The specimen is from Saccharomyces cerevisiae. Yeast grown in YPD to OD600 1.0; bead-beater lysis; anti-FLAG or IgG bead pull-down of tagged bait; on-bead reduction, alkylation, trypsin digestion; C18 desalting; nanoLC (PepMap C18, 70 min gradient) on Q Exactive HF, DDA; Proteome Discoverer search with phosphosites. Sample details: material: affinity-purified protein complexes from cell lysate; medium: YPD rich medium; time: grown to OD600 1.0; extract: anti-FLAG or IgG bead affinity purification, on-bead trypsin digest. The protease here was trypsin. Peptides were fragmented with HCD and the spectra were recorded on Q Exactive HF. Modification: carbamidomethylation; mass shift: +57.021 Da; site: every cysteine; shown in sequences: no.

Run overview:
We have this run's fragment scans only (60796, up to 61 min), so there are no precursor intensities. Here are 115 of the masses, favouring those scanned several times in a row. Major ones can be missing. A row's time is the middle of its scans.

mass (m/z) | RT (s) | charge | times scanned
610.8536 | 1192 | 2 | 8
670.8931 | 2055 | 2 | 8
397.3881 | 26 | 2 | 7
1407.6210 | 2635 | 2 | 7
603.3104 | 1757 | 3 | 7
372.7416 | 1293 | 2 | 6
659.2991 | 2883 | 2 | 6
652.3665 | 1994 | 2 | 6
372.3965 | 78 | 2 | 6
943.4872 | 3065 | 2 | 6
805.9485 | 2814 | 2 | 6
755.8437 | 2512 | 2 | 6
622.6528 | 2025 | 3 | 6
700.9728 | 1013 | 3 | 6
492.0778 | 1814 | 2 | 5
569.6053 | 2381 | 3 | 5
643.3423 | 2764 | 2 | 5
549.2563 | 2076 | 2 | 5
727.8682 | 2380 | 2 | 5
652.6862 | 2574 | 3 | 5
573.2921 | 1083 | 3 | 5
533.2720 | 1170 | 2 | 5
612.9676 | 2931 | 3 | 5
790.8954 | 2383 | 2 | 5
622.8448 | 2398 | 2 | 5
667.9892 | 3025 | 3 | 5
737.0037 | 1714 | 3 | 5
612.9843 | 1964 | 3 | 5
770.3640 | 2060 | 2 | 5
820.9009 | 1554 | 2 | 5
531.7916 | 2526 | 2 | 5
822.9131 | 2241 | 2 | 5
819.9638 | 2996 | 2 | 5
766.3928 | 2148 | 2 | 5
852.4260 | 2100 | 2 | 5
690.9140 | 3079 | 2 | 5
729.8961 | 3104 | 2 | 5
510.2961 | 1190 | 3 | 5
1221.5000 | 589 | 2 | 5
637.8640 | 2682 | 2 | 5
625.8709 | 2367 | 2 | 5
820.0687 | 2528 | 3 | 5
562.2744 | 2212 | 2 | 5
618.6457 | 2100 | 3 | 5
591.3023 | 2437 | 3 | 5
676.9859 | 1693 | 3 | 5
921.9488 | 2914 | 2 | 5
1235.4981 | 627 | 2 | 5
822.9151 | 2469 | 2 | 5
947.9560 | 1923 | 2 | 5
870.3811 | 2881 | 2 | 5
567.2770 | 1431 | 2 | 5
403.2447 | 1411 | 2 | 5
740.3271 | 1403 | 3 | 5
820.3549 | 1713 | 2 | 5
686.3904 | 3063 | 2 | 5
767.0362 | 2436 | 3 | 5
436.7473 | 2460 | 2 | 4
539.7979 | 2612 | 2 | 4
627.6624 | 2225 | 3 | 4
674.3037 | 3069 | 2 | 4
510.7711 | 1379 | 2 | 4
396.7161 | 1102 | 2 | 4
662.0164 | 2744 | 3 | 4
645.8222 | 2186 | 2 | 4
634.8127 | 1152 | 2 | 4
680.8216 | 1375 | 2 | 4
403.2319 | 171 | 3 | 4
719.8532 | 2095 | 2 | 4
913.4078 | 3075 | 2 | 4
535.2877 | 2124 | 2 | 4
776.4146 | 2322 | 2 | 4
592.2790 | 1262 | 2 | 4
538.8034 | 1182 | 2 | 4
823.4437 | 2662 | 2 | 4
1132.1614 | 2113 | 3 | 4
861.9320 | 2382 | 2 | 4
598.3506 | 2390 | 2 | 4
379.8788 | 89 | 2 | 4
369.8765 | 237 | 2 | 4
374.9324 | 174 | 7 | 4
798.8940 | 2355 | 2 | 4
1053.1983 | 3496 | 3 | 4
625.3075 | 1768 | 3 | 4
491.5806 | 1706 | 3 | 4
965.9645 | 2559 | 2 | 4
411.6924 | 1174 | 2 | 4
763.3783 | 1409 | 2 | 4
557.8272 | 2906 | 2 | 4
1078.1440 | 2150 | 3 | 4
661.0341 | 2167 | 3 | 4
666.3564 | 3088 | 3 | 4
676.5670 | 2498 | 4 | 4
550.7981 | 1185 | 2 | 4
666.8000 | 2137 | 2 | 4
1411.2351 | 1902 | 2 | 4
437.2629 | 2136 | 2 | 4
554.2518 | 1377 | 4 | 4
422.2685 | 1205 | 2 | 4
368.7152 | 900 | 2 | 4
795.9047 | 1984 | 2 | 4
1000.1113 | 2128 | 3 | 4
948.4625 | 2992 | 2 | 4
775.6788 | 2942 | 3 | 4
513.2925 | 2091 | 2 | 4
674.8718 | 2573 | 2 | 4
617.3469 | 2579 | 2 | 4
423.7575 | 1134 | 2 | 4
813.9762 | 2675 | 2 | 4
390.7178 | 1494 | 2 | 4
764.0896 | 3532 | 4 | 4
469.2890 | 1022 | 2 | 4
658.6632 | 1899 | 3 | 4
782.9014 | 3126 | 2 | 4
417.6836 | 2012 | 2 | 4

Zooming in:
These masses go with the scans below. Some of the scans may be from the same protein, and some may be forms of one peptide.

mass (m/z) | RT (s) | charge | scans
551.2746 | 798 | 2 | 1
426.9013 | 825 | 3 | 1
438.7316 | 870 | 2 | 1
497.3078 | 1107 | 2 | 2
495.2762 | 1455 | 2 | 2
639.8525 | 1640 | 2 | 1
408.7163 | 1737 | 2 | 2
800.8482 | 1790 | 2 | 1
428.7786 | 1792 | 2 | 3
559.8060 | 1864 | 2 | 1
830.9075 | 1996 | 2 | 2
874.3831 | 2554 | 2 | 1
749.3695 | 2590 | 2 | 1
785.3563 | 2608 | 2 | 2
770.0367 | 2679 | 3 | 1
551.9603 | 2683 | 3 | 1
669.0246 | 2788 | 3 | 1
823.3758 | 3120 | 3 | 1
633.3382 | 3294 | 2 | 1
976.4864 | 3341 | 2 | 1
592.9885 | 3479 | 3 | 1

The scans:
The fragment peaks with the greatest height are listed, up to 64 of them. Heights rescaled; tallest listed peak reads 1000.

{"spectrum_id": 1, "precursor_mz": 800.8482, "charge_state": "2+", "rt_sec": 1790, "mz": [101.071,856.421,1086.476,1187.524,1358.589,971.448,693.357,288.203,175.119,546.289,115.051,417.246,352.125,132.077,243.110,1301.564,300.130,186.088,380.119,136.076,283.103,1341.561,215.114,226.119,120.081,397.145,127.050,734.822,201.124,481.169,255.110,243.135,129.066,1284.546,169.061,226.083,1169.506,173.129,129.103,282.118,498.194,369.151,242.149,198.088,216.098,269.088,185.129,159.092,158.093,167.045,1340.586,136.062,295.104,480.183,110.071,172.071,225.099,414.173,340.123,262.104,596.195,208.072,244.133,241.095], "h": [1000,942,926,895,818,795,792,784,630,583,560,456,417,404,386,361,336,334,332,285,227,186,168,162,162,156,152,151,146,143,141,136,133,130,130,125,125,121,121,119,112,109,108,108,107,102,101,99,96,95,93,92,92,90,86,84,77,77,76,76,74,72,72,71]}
Rank 1: GGQGNTDDYFEELR
ID confidence: secure, 99%
Close rivals: none
Protein: Fatty acid synthase subunit beta (FAS1, P07149)
Assignments:
101.071,imm Q
115.051,b2
120.081,imm F
136.076,imm Y
158.093,y1-17
172.071,internal GN
175.119,y1
186.088,internal GQ
198.088,internal NT-18
215.114,a3
216.098,internal NT
225.099,b3-18
226.083,b3-17
243.110,b3
243.135,internal EL
282.118,b4-18
283.103,b4-17
288.203,y2
300.130,b4
397.145,b5-17
414.173,b5
417.246,y3
498.194,b6-17
546.289,y4
693.357,y5
734.822,y12-18^2
856.421,y6
971.448,y7
1086.476,y8
1169.506,y9-18
1187.524,y9
1284.546,y10-17
1301.564,y10
1340.586,y11-18
1341.561,y11-17
1358.589,y11

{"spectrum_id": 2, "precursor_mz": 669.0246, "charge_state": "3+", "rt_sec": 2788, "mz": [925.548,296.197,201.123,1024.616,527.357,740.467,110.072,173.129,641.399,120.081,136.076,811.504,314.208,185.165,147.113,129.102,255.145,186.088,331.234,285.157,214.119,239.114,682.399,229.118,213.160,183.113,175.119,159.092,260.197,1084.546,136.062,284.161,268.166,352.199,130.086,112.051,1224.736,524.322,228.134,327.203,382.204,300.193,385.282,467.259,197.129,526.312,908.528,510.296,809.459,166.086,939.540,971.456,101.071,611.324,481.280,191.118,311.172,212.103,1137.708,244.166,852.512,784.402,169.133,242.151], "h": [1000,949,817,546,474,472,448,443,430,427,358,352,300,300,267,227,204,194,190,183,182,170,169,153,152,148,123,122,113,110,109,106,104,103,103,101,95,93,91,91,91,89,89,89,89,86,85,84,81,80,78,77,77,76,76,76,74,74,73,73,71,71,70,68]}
Rank 1: THILDFGPGGASGLGVLTHR
ID confidence: probable, 90%
Close rivals: none
Protein: Fatty acid synthase subunit beta (FAS1, P07149)
Assignments:
110.072,imm H
120.081,imm F
175.119,y1
239.114,b2
255.145,y4-17^2
352.199,b3
526.312,y4
682.399,y6
784.402,b7
852.512,y8
939.540,y9

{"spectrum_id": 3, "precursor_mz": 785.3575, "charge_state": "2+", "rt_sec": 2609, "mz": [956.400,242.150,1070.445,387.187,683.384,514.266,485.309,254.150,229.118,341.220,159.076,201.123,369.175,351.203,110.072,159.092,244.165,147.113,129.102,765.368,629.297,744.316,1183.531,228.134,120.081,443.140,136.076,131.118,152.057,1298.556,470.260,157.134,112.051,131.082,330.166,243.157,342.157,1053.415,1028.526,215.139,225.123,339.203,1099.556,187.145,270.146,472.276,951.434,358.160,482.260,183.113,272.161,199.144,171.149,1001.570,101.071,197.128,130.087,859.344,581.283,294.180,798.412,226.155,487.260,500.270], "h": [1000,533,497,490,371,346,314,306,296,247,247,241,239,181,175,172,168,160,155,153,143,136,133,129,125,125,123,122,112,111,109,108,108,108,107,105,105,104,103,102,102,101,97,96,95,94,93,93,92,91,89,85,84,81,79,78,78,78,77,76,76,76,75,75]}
Rank 1: GTLDINPDDDYGFK
ID confidence: secure, 99%
Close rivals: none
Protein: Fatty acid synthase subunit beta (FAS1, P07149)
Assignments:
120.081,imm F
129.102,y1-18
130.087,y1-17
131.082,a2
136.076,imm Y
147.113,y1
159.076,b2
187.145,internal TL-28
197.128,internal TL-18
201.123,internal LD-28
215.139,internal TL
228.134,internal IN
229.118,internal LD
244.165,a3
254.150,b3-18
272.161,b3
294.180,y2
330.166,internal TLD
351.203,y3
369.175,b4-18
387.187,b4
443.140,internal PDDD
472.276,a5
482.260,b5-18
500.270,b5
514.266,y4
629.297,y5
744.316,y6
859.344,y7
956.400,y8
1053.415,y9-17
1070.445,y9
1183.531,y10
1298.556,y11

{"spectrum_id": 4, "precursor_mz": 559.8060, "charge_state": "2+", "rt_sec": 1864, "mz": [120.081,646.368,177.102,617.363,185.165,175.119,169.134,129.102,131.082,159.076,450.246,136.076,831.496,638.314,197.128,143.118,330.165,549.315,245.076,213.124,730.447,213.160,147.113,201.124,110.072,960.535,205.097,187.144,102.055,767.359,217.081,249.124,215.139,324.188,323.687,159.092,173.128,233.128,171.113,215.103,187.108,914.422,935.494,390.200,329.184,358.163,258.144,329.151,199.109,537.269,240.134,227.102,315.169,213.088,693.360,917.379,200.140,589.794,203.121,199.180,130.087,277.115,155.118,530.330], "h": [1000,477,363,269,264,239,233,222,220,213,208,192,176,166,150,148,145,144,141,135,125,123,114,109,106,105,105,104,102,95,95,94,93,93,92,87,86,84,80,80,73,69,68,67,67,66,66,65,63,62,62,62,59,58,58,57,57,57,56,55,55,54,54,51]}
Rank 1: SAETLSELIR
ID confidence: secure, 99%
Close rivals: none
Protein: Fatty acid synthase subunit beta (FAS1, P07149)
Assignments:
102.055,imm E
131.082,a2
159.076,b2
175.119,y1
530.330,y4
617.363,y5
730.447,y6
831.496,y7
960.535,y8

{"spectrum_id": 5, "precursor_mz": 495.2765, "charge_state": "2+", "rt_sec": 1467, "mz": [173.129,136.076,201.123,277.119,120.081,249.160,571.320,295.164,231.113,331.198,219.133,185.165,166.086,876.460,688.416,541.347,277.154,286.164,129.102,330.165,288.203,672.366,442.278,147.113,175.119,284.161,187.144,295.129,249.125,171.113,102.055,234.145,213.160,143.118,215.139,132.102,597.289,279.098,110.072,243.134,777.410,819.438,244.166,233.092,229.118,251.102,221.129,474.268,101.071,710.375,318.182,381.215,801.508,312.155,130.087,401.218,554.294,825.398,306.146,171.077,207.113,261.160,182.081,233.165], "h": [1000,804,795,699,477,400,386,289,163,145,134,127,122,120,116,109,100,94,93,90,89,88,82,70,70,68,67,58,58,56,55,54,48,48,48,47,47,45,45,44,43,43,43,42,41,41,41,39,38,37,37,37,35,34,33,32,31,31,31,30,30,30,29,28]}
Rank 1: LGFTPGELR
ID confidence: secure, 99%
Close rivals: none
Protein: Fatty acid synthase subunit beta (FAS1, P07149)
Assignments:
102.055,imm E
120.081,imm F
143.118,a2
171.113,b2
175.119,y1
286.164,y5^2
288.203,y2
306.146,internal GFT
318.182,b3
401.218,b4-18
474.268,y4
554.294,y5-17
571.320,y5
672.366,y6
819.438,y7
876.460,y8

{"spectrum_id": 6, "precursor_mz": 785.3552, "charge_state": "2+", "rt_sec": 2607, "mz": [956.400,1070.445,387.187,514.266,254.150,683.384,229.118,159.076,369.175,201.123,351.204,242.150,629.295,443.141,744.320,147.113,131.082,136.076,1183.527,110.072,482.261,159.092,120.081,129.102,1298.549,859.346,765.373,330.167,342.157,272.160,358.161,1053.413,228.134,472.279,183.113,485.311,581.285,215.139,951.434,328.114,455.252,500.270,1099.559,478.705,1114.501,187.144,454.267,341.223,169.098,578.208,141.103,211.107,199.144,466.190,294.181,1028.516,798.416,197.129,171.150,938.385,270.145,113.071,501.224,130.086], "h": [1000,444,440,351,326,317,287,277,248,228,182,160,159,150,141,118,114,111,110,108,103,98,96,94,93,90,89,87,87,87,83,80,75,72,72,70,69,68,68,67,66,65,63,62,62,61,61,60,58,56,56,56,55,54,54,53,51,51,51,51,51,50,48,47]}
The same precursor as scan 3 and at about the same time. Shared peaks include that scan's y4, y5, y6, y7, y8, y9, y10 and y11.
Rank 1: GTLDINPDDDYGFK
ID confidence: secure, 99%
Close rivals: none
Protein: Fatty acid synthase subunit beta (FAS1, P07149)
Assignments:
120.081,imm F
129.102,y1-18
130.086,y1-17
131.082,a2
136.076,imm Y
147.113,y1
159.076,b2
187.144,internal TL-28
197.129,internal TL-18
201.123,internal LD-28
215.139,internal TL
228.134,internal IN
229.118,internal LD
254.150,b3-18
272.160,b3
294.181,y2
328.114,internal PDD
330.167,internal TLD
351.204,y3
369.175,b4-18
387.187,b4
443.141,internal PDDD
472.279,a5
478.705,y8^2
482.261,b5-18
500.270,b5
514.266,y4
629.295,y5
744.320,y6
859.346,y7
938.385,y8-18
956.400,y8
1053.413,y9-17
1070.445,y9
1183.527,y10
1298.549,y11

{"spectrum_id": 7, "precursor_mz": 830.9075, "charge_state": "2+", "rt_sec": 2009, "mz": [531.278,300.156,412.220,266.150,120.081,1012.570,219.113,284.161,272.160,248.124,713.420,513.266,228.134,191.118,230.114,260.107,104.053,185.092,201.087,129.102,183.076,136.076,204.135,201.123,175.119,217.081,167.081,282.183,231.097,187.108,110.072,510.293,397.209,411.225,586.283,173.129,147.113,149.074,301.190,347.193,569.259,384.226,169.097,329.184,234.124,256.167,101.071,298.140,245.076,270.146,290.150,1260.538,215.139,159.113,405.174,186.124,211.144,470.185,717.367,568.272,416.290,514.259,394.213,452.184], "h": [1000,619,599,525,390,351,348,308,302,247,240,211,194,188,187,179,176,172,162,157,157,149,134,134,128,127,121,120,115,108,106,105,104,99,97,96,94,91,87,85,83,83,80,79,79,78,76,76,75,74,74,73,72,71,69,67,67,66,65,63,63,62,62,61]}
Rank 1: FAADDEPTTPAELVGK
ID confidence: secure, 99%
Close rivals: none
Protein: Fatty acid synthase subunit beta (FAS1, P07149)
Assignments:
120.081,imm F
129.102,y1-18
147.113,y1
186.124,y2-18
187.108,y2-17
191.118,a2
204.135,y2
219.113,b2
290.150,b3
405.174,b4
416.290,y4
713.420,y7
1012.570,y10

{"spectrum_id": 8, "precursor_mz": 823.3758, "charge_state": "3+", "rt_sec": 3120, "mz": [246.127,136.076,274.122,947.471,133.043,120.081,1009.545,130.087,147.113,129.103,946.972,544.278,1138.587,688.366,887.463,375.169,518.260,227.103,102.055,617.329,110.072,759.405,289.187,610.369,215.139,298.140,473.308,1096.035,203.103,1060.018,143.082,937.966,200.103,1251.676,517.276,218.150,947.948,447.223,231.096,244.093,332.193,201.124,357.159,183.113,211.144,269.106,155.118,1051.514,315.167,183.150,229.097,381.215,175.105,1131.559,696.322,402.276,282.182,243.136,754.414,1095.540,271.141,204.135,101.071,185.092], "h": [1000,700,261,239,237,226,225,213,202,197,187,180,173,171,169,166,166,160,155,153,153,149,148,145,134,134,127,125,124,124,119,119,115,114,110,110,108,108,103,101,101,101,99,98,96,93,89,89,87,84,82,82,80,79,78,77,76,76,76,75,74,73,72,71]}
Rank 1: CLTEFENCYLEGNDIHALAAK
ID confidence: secure, 99%
Close rivals: none
Protein: Fatty acid synthase subunit beta (FAS1, P07149)
Assignments:
102.055,imm E
110.072,imm H
120.081,imm F
129.103,y1-18
130.087,y1-17
133.043,a1
136.076,imm Y
143.082,internal AA
147.113,y1
201.124,y2-17
203.103,internal TE-28
215.139,internal LT
218.150,y2
231.096,internal TE
243.136,internal LE
244.093,internal EN
246.127,a2
274.122,b2
289.187,y3
357.159,b3-18
375.169,b3
402.276,y4
473.308,y5
610.369,y6
617.329,y12-18^2
1009.545,y10
1138.587,y11
1251.676,y12

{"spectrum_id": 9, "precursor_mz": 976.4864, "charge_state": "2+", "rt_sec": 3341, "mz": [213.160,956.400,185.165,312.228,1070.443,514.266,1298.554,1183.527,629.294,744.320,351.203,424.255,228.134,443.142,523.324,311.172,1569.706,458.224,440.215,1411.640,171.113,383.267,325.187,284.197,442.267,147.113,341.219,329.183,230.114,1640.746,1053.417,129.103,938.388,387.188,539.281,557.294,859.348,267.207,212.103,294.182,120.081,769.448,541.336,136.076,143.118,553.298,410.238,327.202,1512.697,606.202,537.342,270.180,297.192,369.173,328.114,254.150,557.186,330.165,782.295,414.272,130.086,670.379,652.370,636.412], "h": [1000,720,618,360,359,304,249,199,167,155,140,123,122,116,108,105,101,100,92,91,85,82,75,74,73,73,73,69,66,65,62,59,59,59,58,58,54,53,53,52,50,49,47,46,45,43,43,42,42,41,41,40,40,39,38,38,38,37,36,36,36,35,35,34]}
Compared with scan 3, the neutral mass is about 382.26 Da heavier. Shared peaks include that scan's y4, y5, y6, y7, y8, y9, y10 and y11. Moved by the same mass: scan 3's b2 to 541.336 (b6 here), b4 to 769.448 (b8 here).
Rank 1: VIVAGTLDINPDDDYGFK
ID confidence: secure, 99%
Close rivals: none
Protein: Fatty acid synthase subunit beta (FAS1, P07149)
Assignments:
120.081,imm F
129.103,y1-18
130.086,y1-17
136.076,imm Y
143.118,internal VA-28
147.113,y1
171.113,internal VA
185.165,a2
212.103,internal NP
213.160,b2
228.134,internal IN
230.114,internal AGT
284.197,internal IVA
294.182,y2
312.228,b3
325.187,internal INP
328.114,internal PDD
329.183,internal VAGT
330.165,internal TLD
341.219,internal IVAG
351.203,y3
383.267,b4
387.188,internal GTLD
440.215,internal DINP
443.142,internal PDDD
514.266,y4
523.324,b6-18
541.336,b6
606.202,internal PDDDY
629.294,y5
636.412,b7-18
744.320,y6
769.448,b8
859.348,y7
938.388,y8-18
956.400,y8
1053.417,y9-17
1070.443,y9
1183.527,y10
1298.554,y11
1411.640,y12
1512.697,y13
1569.706,y14
1640.746,y15

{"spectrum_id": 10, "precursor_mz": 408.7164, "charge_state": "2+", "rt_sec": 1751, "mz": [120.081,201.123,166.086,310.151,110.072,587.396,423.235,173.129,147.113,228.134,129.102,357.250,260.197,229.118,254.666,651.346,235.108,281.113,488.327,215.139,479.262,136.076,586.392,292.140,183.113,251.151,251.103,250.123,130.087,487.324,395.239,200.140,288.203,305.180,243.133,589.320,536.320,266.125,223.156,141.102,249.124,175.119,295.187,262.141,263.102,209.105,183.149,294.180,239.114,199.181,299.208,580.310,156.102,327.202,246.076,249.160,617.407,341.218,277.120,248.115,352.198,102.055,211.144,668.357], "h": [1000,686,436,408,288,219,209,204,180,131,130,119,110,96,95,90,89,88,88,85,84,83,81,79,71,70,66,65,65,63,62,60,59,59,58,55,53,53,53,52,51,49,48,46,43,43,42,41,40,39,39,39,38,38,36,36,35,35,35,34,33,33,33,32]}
Rank 1: ATHILDF
ID confidence: probable, 85%
Close rivals: none
Protein: Fatty acid synthase subunit beta (FAS1, P07149)
Assignments:
110.072,imm H
120.081,imm F
166.086,y1
263.102,y2-18
281.113,y2
292.140,b3-18
310.151,b3
352.198,internal THI
395.239,a4
423.235,b4
479.262,internal HILD
536.320,b5
651.346,b6

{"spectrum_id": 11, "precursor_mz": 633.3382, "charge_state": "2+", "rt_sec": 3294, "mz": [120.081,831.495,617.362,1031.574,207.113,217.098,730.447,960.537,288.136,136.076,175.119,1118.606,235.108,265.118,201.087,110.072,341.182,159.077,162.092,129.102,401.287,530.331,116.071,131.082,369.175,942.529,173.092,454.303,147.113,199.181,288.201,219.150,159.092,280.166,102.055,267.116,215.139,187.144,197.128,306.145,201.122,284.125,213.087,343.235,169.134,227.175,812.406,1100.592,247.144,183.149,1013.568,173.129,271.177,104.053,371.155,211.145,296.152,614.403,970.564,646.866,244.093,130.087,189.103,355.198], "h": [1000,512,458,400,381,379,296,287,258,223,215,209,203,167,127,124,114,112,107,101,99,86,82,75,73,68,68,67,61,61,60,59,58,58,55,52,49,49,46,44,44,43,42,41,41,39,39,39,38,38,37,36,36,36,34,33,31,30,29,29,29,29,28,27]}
Compared with scan 4, the neutral mass is about 147.06 Da heavier. Recurring here: scan 4's y1, y4, y5, y6, y7 and y8. Shifted by that mass: that scan's b2 to 306.145 (b3 here).
Rank 1: FSAETLSELIR
ID confidence: secure, 99%
Close rivals: none
Protein: Fatty acid synthase subunit beta (FAS1, P07149)
Assignments:
102.055,imm E
120.081,imm F
131.082,internal SA-28
159.077,internal SA
173.092,internal AE-28
173.129,internal LS-28
175.119,y1
187.144,internal TL-28
197.128,internal TL-18
199.181,internal LI-28
201.087,internal AE
201.122,internal LS
207.113,a2
215.139,internal TL
217.098,b2-18
227.175,internal LI
235.108,b2
271.177,y2-17
288.136,b3-18
288.201,y2
306.145,b3
401.287,y3
530.331,y4
617.362,y5
730.447,y6
831.495,y7
942.529,y8-18
960.537,y8
1013.568,y9-18
1031.574,y9
1100.592,y10-18
1118.606,y10

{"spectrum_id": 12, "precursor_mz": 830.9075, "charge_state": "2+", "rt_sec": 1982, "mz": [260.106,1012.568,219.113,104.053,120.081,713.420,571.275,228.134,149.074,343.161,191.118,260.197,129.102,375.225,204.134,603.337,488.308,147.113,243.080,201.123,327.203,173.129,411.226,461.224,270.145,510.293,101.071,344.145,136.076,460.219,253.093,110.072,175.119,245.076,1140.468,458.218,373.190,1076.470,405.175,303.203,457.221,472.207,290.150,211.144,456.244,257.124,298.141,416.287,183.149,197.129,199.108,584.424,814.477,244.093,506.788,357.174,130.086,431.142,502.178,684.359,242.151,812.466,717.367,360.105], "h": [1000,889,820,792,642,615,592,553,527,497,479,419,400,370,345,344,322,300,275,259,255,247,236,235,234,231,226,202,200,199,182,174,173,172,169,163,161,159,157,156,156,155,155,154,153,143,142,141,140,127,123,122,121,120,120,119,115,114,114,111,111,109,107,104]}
The same precursor as scan 7 and at about the same time. The peaks in common include scan 7's b2, b3, b4, y1, y2, y4, y7 and y10.
Rank 1: FAADDEPTTPAELVGK
ID confidence: secure, 99%
Close rivals: none
Protein: Fatty acid synthase subunit beta (FAS1, P07149)
Assignments:
120.081,imm F
129.102,y1-18
130.086,y1-17
147.113,y1
191.118,a2
204.134,y2
219.113,b2
270.145,internal TPA
290.150,b3
298.141,internal PAE
303.203,y3
360.105,internal DDE
405.175,b4
411.226,internal PAEL
416.287,y4
431.142,internal ADDE
506.788,y10^2
510.293,internal PAELV
713.420,y7
1012.568,y10

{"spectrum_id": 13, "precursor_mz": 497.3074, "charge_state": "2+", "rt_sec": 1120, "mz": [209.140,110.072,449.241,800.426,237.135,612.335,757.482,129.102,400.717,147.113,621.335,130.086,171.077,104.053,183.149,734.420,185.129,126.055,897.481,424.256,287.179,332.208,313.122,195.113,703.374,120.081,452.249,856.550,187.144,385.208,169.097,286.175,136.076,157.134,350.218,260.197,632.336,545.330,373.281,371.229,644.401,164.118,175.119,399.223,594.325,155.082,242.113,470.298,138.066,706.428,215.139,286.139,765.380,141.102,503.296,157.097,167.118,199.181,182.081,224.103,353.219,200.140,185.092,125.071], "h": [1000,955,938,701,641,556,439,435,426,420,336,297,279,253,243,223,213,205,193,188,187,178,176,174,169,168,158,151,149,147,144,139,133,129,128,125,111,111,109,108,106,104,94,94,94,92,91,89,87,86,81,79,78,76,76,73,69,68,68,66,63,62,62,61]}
Rank 1: HVLVGDLIK
ID confidence: secure, 99%
Close rivals: none
Protein: Fatty acid synthase subunit beta (FAS1, P07149)
Assignments:
110.072,imm H
129.102,y1-18
130.086,y1-17
147.113,y1
209.140,a2
237.135,b2
260.197,y2
286.139,internal GDL
332.208,b3-18
350.218,b3
373.281,y3
385.208,internal LVGD
399.223,internal GDLI
424.256,b8^2
470.298,y4-18
545.330,y5
621.335,b6
644.401,y6
706.428,a7
734.420,b7
757.482,y7
856.550,y8

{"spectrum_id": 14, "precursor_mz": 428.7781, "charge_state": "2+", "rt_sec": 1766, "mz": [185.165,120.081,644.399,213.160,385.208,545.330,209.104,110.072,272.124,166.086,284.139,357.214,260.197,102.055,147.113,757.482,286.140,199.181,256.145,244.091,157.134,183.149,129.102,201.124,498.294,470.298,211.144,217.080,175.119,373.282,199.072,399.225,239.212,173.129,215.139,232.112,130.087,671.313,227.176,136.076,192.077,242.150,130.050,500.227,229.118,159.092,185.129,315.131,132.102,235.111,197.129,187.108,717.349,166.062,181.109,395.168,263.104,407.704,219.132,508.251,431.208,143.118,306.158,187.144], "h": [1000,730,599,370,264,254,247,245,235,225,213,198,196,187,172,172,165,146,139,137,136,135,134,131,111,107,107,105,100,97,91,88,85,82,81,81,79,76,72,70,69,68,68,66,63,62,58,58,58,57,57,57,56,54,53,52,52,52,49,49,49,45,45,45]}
Relative to scan 13, the neutral mass is about 137.06 Da lighter. Shared peaks include scan 13's y1, y2, y3, y5, y6 and y7. Moved by the same mass: scan 13's b3 to 213.160 (b2 here).
Rank 1: VLVGDLIK
ID confidence: secure, 99%
Close rivals: none
Protein: Fatty acid synthase subunit beta (FAS1, P07149)
Assignments:
129.102,y1-18
130.087,y1-17
147.113,y1
185.165,a2
213.160,b2
260.197,y2
272.124,internal VGD
286.140,internal GDL
373.282,y3
385.208,internal LVGD
399.225,internal GDLI
470.298,y4-18
545.330,y5
644.399,y6
757.482,y7

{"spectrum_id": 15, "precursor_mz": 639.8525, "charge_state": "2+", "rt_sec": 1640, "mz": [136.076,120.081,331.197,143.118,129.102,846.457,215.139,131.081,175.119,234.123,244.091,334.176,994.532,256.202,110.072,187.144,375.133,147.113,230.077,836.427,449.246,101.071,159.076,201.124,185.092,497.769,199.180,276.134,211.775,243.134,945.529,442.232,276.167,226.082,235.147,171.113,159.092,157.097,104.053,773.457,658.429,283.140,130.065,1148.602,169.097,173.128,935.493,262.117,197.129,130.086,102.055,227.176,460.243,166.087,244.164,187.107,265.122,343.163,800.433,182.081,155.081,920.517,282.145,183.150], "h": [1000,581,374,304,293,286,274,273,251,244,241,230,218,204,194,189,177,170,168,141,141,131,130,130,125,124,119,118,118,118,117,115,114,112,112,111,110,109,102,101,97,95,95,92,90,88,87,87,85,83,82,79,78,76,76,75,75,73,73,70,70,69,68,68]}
Rank 1: LGYVSSLVEPSK
ID confidence: secure, 99%
Close rivals: none
Protein: Fatty acid synthase subunit beta (FAS1, P07149)
Assignments:
102.055,imm E
129.102,y1-18
130.086,y1-17
136.076,imm Y
143.118,a2
147.113,y1
171.113,b2
331.197,y3
334.176,b3
442.232,y4-18
460.243,y4
846.457,y8
945.529,y9

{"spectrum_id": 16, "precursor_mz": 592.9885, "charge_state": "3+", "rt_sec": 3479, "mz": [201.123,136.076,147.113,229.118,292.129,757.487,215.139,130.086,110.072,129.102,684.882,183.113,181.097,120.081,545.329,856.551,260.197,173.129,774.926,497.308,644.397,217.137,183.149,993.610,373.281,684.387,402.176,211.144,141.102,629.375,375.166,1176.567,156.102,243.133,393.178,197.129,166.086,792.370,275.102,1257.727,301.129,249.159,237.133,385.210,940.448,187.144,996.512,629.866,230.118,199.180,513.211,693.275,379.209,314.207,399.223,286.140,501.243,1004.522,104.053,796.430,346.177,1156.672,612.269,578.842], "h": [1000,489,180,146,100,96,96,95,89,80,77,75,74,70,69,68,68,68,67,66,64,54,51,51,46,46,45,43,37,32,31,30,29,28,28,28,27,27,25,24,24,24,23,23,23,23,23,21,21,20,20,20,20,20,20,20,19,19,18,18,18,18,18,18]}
Against scan 13, the neutral mass is about 783.34 Da heavier. Shared peaks include scan 13's y1, y2, y3, y5, y6, y7 and y8.
Rank 1: DLYQTYHVLVGDLIK
ID confidence: secure, 99%
Close rivals: none
Protein: Fatty acid synthase subunit beta (FAS1, P07149)
Assignments:
110.072,imm H
129.102,y1-18
130.086,y1-17
136.076,imm Y
147.113,y1
187.144,y3^2
201.123,a2
229.118,b2
237.133,internal HV
260.197,y2
286.140,internal GDL
292.129,internal YQ
301.129,internal YH
373.281,y3
375.166,internal YQT-18
385.210,internal LVGD
393.178,internal YQT
399.223,internal GDLI
402.176,internal TYH
497.308,y9^2
501.243,internal TYHV
545.329,y5
578.842,y10^2
644.397,y6
684.387,y12-18^2
684.882,y12-17^2
757.487,y7
774.926,y13^2
856.551,y8
993.610,y9
1156.672,y10
1257.727,y11

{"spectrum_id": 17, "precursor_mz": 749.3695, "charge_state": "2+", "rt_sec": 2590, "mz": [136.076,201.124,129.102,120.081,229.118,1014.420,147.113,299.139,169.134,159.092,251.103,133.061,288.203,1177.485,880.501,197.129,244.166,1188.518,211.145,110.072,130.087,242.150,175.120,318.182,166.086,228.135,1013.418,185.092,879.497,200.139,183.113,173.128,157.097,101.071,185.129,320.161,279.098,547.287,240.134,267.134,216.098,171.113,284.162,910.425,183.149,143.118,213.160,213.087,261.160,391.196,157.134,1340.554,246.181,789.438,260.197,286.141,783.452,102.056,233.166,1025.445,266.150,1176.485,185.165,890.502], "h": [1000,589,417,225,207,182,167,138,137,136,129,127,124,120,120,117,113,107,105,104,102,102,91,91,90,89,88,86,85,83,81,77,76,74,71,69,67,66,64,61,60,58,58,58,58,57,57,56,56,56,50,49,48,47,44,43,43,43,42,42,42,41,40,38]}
Rank 1: IPVYDTFDGSDLR
ID confidence: favoured, 80%
Close rivals: none
Protein: Fatty acid synthase subunit beta (FAS1, P07149), if the peptide is right
Assignments:
120.081,imm F
136.076,imm Y
175.120,y1
183.149,a2
211.145,b2
288.203,y2
547.287,y5
910.425,y8
1025.445,y9
1188.518,y10

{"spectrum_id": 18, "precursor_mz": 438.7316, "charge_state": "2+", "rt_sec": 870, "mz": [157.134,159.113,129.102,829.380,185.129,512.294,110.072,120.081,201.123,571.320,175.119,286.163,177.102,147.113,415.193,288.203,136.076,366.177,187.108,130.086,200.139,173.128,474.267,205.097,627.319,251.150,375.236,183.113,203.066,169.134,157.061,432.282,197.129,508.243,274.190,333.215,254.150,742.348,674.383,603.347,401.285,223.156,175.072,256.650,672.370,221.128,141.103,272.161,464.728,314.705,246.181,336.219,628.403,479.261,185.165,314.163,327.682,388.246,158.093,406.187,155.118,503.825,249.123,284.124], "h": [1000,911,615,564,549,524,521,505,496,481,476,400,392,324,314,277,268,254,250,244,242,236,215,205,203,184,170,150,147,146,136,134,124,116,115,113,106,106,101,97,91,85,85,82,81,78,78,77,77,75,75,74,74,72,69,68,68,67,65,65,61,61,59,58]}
Compared with scan 5, the neutral mass is about 113.09 Da lighter. The peaks in common include scan 5's y1, y2, y4, y5, y5^2 and y6. Moved by the same mass: that scan's b3 to 205.097 (b2 here).
Rank 1: GFTPGELR
ID confidence: secure, 99%
Close rivals: none
Protein: Fatty acid synthase subunit beta (FAS1, P07149)
Assignments:
120.081,imm F
158.093,y1-17
175.119,y1
177.102,a2
205.097,b2
284.124,internal PGE
286.163,y5^2
288.203,y2
327.682,y6-18^2
474.267,y4
571.320,y5
672.370,y6

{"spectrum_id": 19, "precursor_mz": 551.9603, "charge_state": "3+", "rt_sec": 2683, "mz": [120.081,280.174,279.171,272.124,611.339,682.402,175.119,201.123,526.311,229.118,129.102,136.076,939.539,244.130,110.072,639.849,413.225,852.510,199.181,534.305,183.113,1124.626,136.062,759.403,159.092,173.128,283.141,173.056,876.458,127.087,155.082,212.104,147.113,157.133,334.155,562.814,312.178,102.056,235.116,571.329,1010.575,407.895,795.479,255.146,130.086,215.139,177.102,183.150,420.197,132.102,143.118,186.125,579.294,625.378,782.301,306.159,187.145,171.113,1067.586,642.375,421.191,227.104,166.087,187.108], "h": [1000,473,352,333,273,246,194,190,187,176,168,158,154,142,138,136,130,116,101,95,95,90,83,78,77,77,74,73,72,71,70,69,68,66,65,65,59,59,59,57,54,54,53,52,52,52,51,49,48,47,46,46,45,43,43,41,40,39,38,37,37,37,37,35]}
Compared with scan 2, the neutral mass is about 351.19 Da lighter. Shared peaks include scan 2's y1, y4, y6, y8 and y9.
Rank 1: LDFGPGGASGLGVLTHR
ID confidence: secure, 99%
Close rivals: none
Protein: Fatty acid synthase subunit beta (FAS1, P07149)
Assignments:
110.072,imm H
120.081,imm F
127.087,internal GP-28
143.118,internal GL-28
155.082,internal GP
171.113,internal GL
175.119,y1
187.145,internal LT-28
201.123,a2
212.104,internal GPG
215.139,internal LT
229.118,b2
255.146,y4-17^2
283.141,internal PGGA
312.178,y2
413.225,y3
526.311,y4
534.305,y11^2
562.814,y12^2
611.339,y13^2
625.378,y5
639.849,y14^2
682.402,y6
795.479,y7
852.510,y8
939.539,y9
1010.575,y10
1067.586,y11
1124.626,y12

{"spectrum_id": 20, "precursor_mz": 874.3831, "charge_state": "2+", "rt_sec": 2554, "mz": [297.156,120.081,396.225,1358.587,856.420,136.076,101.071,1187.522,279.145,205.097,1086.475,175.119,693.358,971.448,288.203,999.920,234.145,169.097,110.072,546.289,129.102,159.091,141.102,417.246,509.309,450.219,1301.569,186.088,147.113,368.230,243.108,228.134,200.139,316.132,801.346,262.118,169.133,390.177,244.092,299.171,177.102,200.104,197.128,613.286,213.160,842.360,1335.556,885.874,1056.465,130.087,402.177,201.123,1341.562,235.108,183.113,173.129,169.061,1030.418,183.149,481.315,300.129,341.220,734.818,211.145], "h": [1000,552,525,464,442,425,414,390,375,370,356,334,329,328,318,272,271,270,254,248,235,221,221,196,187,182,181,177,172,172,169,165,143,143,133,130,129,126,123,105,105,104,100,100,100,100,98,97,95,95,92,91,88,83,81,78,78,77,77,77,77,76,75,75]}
Relative to scan 1, this peptide measures about 147.07 Da heavier. Recurring here: that scan's y4, y5, y6, y7, y8, y9, y10 and y11. Shifted by that mass: that scan's b2 to 262.118 (b3 here), b3 to 390.177 (b4 here).
Rank 1: FGGQGNTDDYFEELR
ID confidence: secure, 99%
Close rivals: none
Protein: Fatty acid synthase subunit beta (FAS1, P07149)
Assignments:
101.071,imm Q
120.081,imm F
136.076,imm Y
175.119,y1
177.102,a2
186.088,internal GQ
205.097,b2
243.108,internal GGQ
262.118,b3
288.203,y2
300.129,internal QGN
390.177,b4
417.246,y3
546.289,y4
693.358,y5
734.818,y12-18^2
856.420,y6
971.448,y7
1086.475,y8
1187.522,y9
1301.569,y10
1341.562,y11-17
1358.587,y11

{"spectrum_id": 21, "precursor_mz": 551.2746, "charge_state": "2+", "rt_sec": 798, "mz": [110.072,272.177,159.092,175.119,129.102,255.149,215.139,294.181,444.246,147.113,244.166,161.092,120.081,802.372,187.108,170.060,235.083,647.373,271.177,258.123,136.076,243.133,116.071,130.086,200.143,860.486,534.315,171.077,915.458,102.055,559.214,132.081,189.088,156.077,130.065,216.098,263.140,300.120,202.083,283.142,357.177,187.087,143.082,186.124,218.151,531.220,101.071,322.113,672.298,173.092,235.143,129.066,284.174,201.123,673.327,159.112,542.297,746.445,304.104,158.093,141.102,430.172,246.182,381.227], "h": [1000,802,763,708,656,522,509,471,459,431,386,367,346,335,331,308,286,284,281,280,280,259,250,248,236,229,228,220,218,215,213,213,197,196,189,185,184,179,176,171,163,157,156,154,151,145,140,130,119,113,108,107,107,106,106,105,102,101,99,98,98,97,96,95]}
Rank 1: WLEEYHPK
ID confidence: probable, 90%
Close rivals: none
Protein: Fatty acid synthase subunit beta (FAS1, P07149)
Assignments:
102.055,imm E
110.072,imm H
129.102,y1-18
130.086,y1-17
136.076,imm Y
147.113,y1
159.092,imm W
244.166,y2
272.177,a2
381.227,y3
430.172,internal EYH
559.214,internal EEYH
673.327,y5
802.372,y6
915.458,y7

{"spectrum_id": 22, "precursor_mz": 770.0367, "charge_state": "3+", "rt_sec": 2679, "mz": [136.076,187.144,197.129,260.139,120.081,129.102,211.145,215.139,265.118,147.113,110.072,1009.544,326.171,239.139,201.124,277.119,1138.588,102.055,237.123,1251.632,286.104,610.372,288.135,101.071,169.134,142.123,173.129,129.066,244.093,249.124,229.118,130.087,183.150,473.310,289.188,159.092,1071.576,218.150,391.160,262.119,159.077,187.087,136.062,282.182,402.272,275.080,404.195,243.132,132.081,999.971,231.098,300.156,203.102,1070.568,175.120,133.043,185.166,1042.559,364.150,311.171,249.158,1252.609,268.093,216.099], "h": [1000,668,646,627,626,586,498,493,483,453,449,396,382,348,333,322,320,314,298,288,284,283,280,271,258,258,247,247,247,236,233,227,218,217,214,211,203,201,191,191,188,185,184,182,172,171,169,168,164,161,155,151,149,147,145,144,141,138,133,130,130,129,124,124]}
Relative to scan 8, the neutral mass is about 160.02 Da lighter. Shared peaks include that scan's y1, y2, y3, y4, y5, y6, y10 and y11.
Rank 1: LTEFENCYLEGNDIHALAAK
ID confidence: probable, 90%
Close rivals: none
Protein: Fatty acid synthase subunit beta (FAS1, P07149)
Assignments:
102.055,imm E
110.072,imm H
120.081,imm F
129.102,y1-18
130.087,y1-17
133.043,imm C(cam)
136.076,imm Y
147.113,y1
187.144,a2
197.129,b2-18
201.124,y2-17
215.139,b2
218.150,y2
289.188,y3
300.156,internal LEG
326.171,b3-18
391.160,internal FEN
402.272,y4
473.310,y5
610.372,y6
1009.544,y10
1138.588,y11

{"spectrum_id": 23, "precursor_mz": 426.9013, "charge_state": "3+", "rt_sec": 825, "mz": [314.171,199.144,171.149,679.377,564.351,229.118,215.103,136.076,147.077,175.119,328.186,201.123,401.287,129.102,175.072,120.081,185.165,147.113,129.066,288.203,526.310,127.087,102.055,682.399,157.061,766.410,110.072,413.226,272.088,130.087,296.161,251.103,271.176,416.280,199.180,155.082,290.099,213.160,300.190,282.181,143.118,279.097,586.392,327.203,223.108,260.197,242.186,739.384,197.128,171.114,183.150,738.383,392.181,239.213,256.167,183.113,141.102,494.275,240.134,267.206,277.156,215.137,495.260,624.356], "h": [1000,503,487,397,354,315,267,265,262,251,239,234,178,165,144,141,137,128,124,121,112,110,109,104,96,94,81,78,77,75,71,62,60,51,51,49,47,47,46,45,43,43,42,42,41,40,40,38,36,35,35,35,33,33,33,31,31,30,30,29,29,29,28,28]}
Relative to scan 19, this peptide measures about 375.18 Da lighter. Shared peaks include scan 19's y1, y3, y4 and y6.
Rank 1: GPGGASGLGVLTHR
ID confidence: uncertain, 50%
Close rivals: none
Protein: Fatty acid synthase subunit beta (FAS1, P07149), if the peptide is right
Assignments:
110.072,imm H
127.087,a2
155.082,b2
175.119,y1
413.226,y3
526.310,y4
682.399,y6

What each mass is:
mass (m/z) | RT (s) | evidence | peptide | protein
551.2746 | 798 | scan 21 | WLEEYHPK | FAS1
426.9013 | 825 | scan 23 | GPGGASGLGVLTHR (uncertain) | FAS1, if the peptide is right
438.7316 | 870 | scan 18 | GFTPGELR | FAS1
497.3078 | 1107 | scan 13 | HVLVGDLIK | FAS1
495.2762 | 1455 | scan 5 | LGFTPGELR | FAS1
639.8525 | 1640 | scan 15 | LGYVSSLVEPSK | FAS1
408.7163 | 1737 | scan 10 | ATHILDF | FAS1
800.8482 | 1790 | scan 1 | GGQGNTDDYFEELR | FAS1
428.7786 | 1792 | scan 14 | VLVGDLIK | FAS1
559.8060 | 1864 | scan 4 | SAETLSELIR | FAS1
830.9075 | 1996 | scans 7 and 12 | FAADDEPTTPAELVGK | FAS1
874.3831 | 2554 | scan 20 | FGGQGNTDDYFEELR | FAS1
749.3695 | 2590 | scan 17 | IPVYDTFDGSDLR (uncertain) | FAS1, if the peptide is right
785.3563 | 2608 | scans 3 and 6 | GTLDINPDDDYGFK | FAS1
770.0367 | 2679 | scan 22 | LTEFENCYLEGNDIHALAAK | FAS1
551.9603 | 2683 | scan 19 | LDFGPGGASGLGVLTHR | FAS1
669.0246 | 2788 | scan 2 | THILDFGPGGASGLGVLTHR | FAS1
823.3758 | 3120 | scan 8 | CLTEFENCYLEGNDIHALAAK | FAS1
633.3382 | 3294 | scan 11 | FSAETLSELIR | FAS1
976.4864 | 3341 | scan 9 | VIVAGTLDINPDDDYGFK | FAS1
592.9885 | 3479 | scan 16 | DLYQTYHVLVGDLIK | FAS1

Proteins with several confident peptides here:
- Scans 1, 2, 3, 4, 5, 6, 7, 8, 9, 10, 11, 12, 13, 14, 15, 16, 18, 19, 20, 21 and 22: 19 peptides of Fatty acid synthase subunit beta (FAS1, P07149). These scans cover residues 48-63, 65-76, 87-107, 160-200, 256-264, 498-518, 527-544 and 561-568 of its 2051 residues. Scans 17 and 23 may belong here too.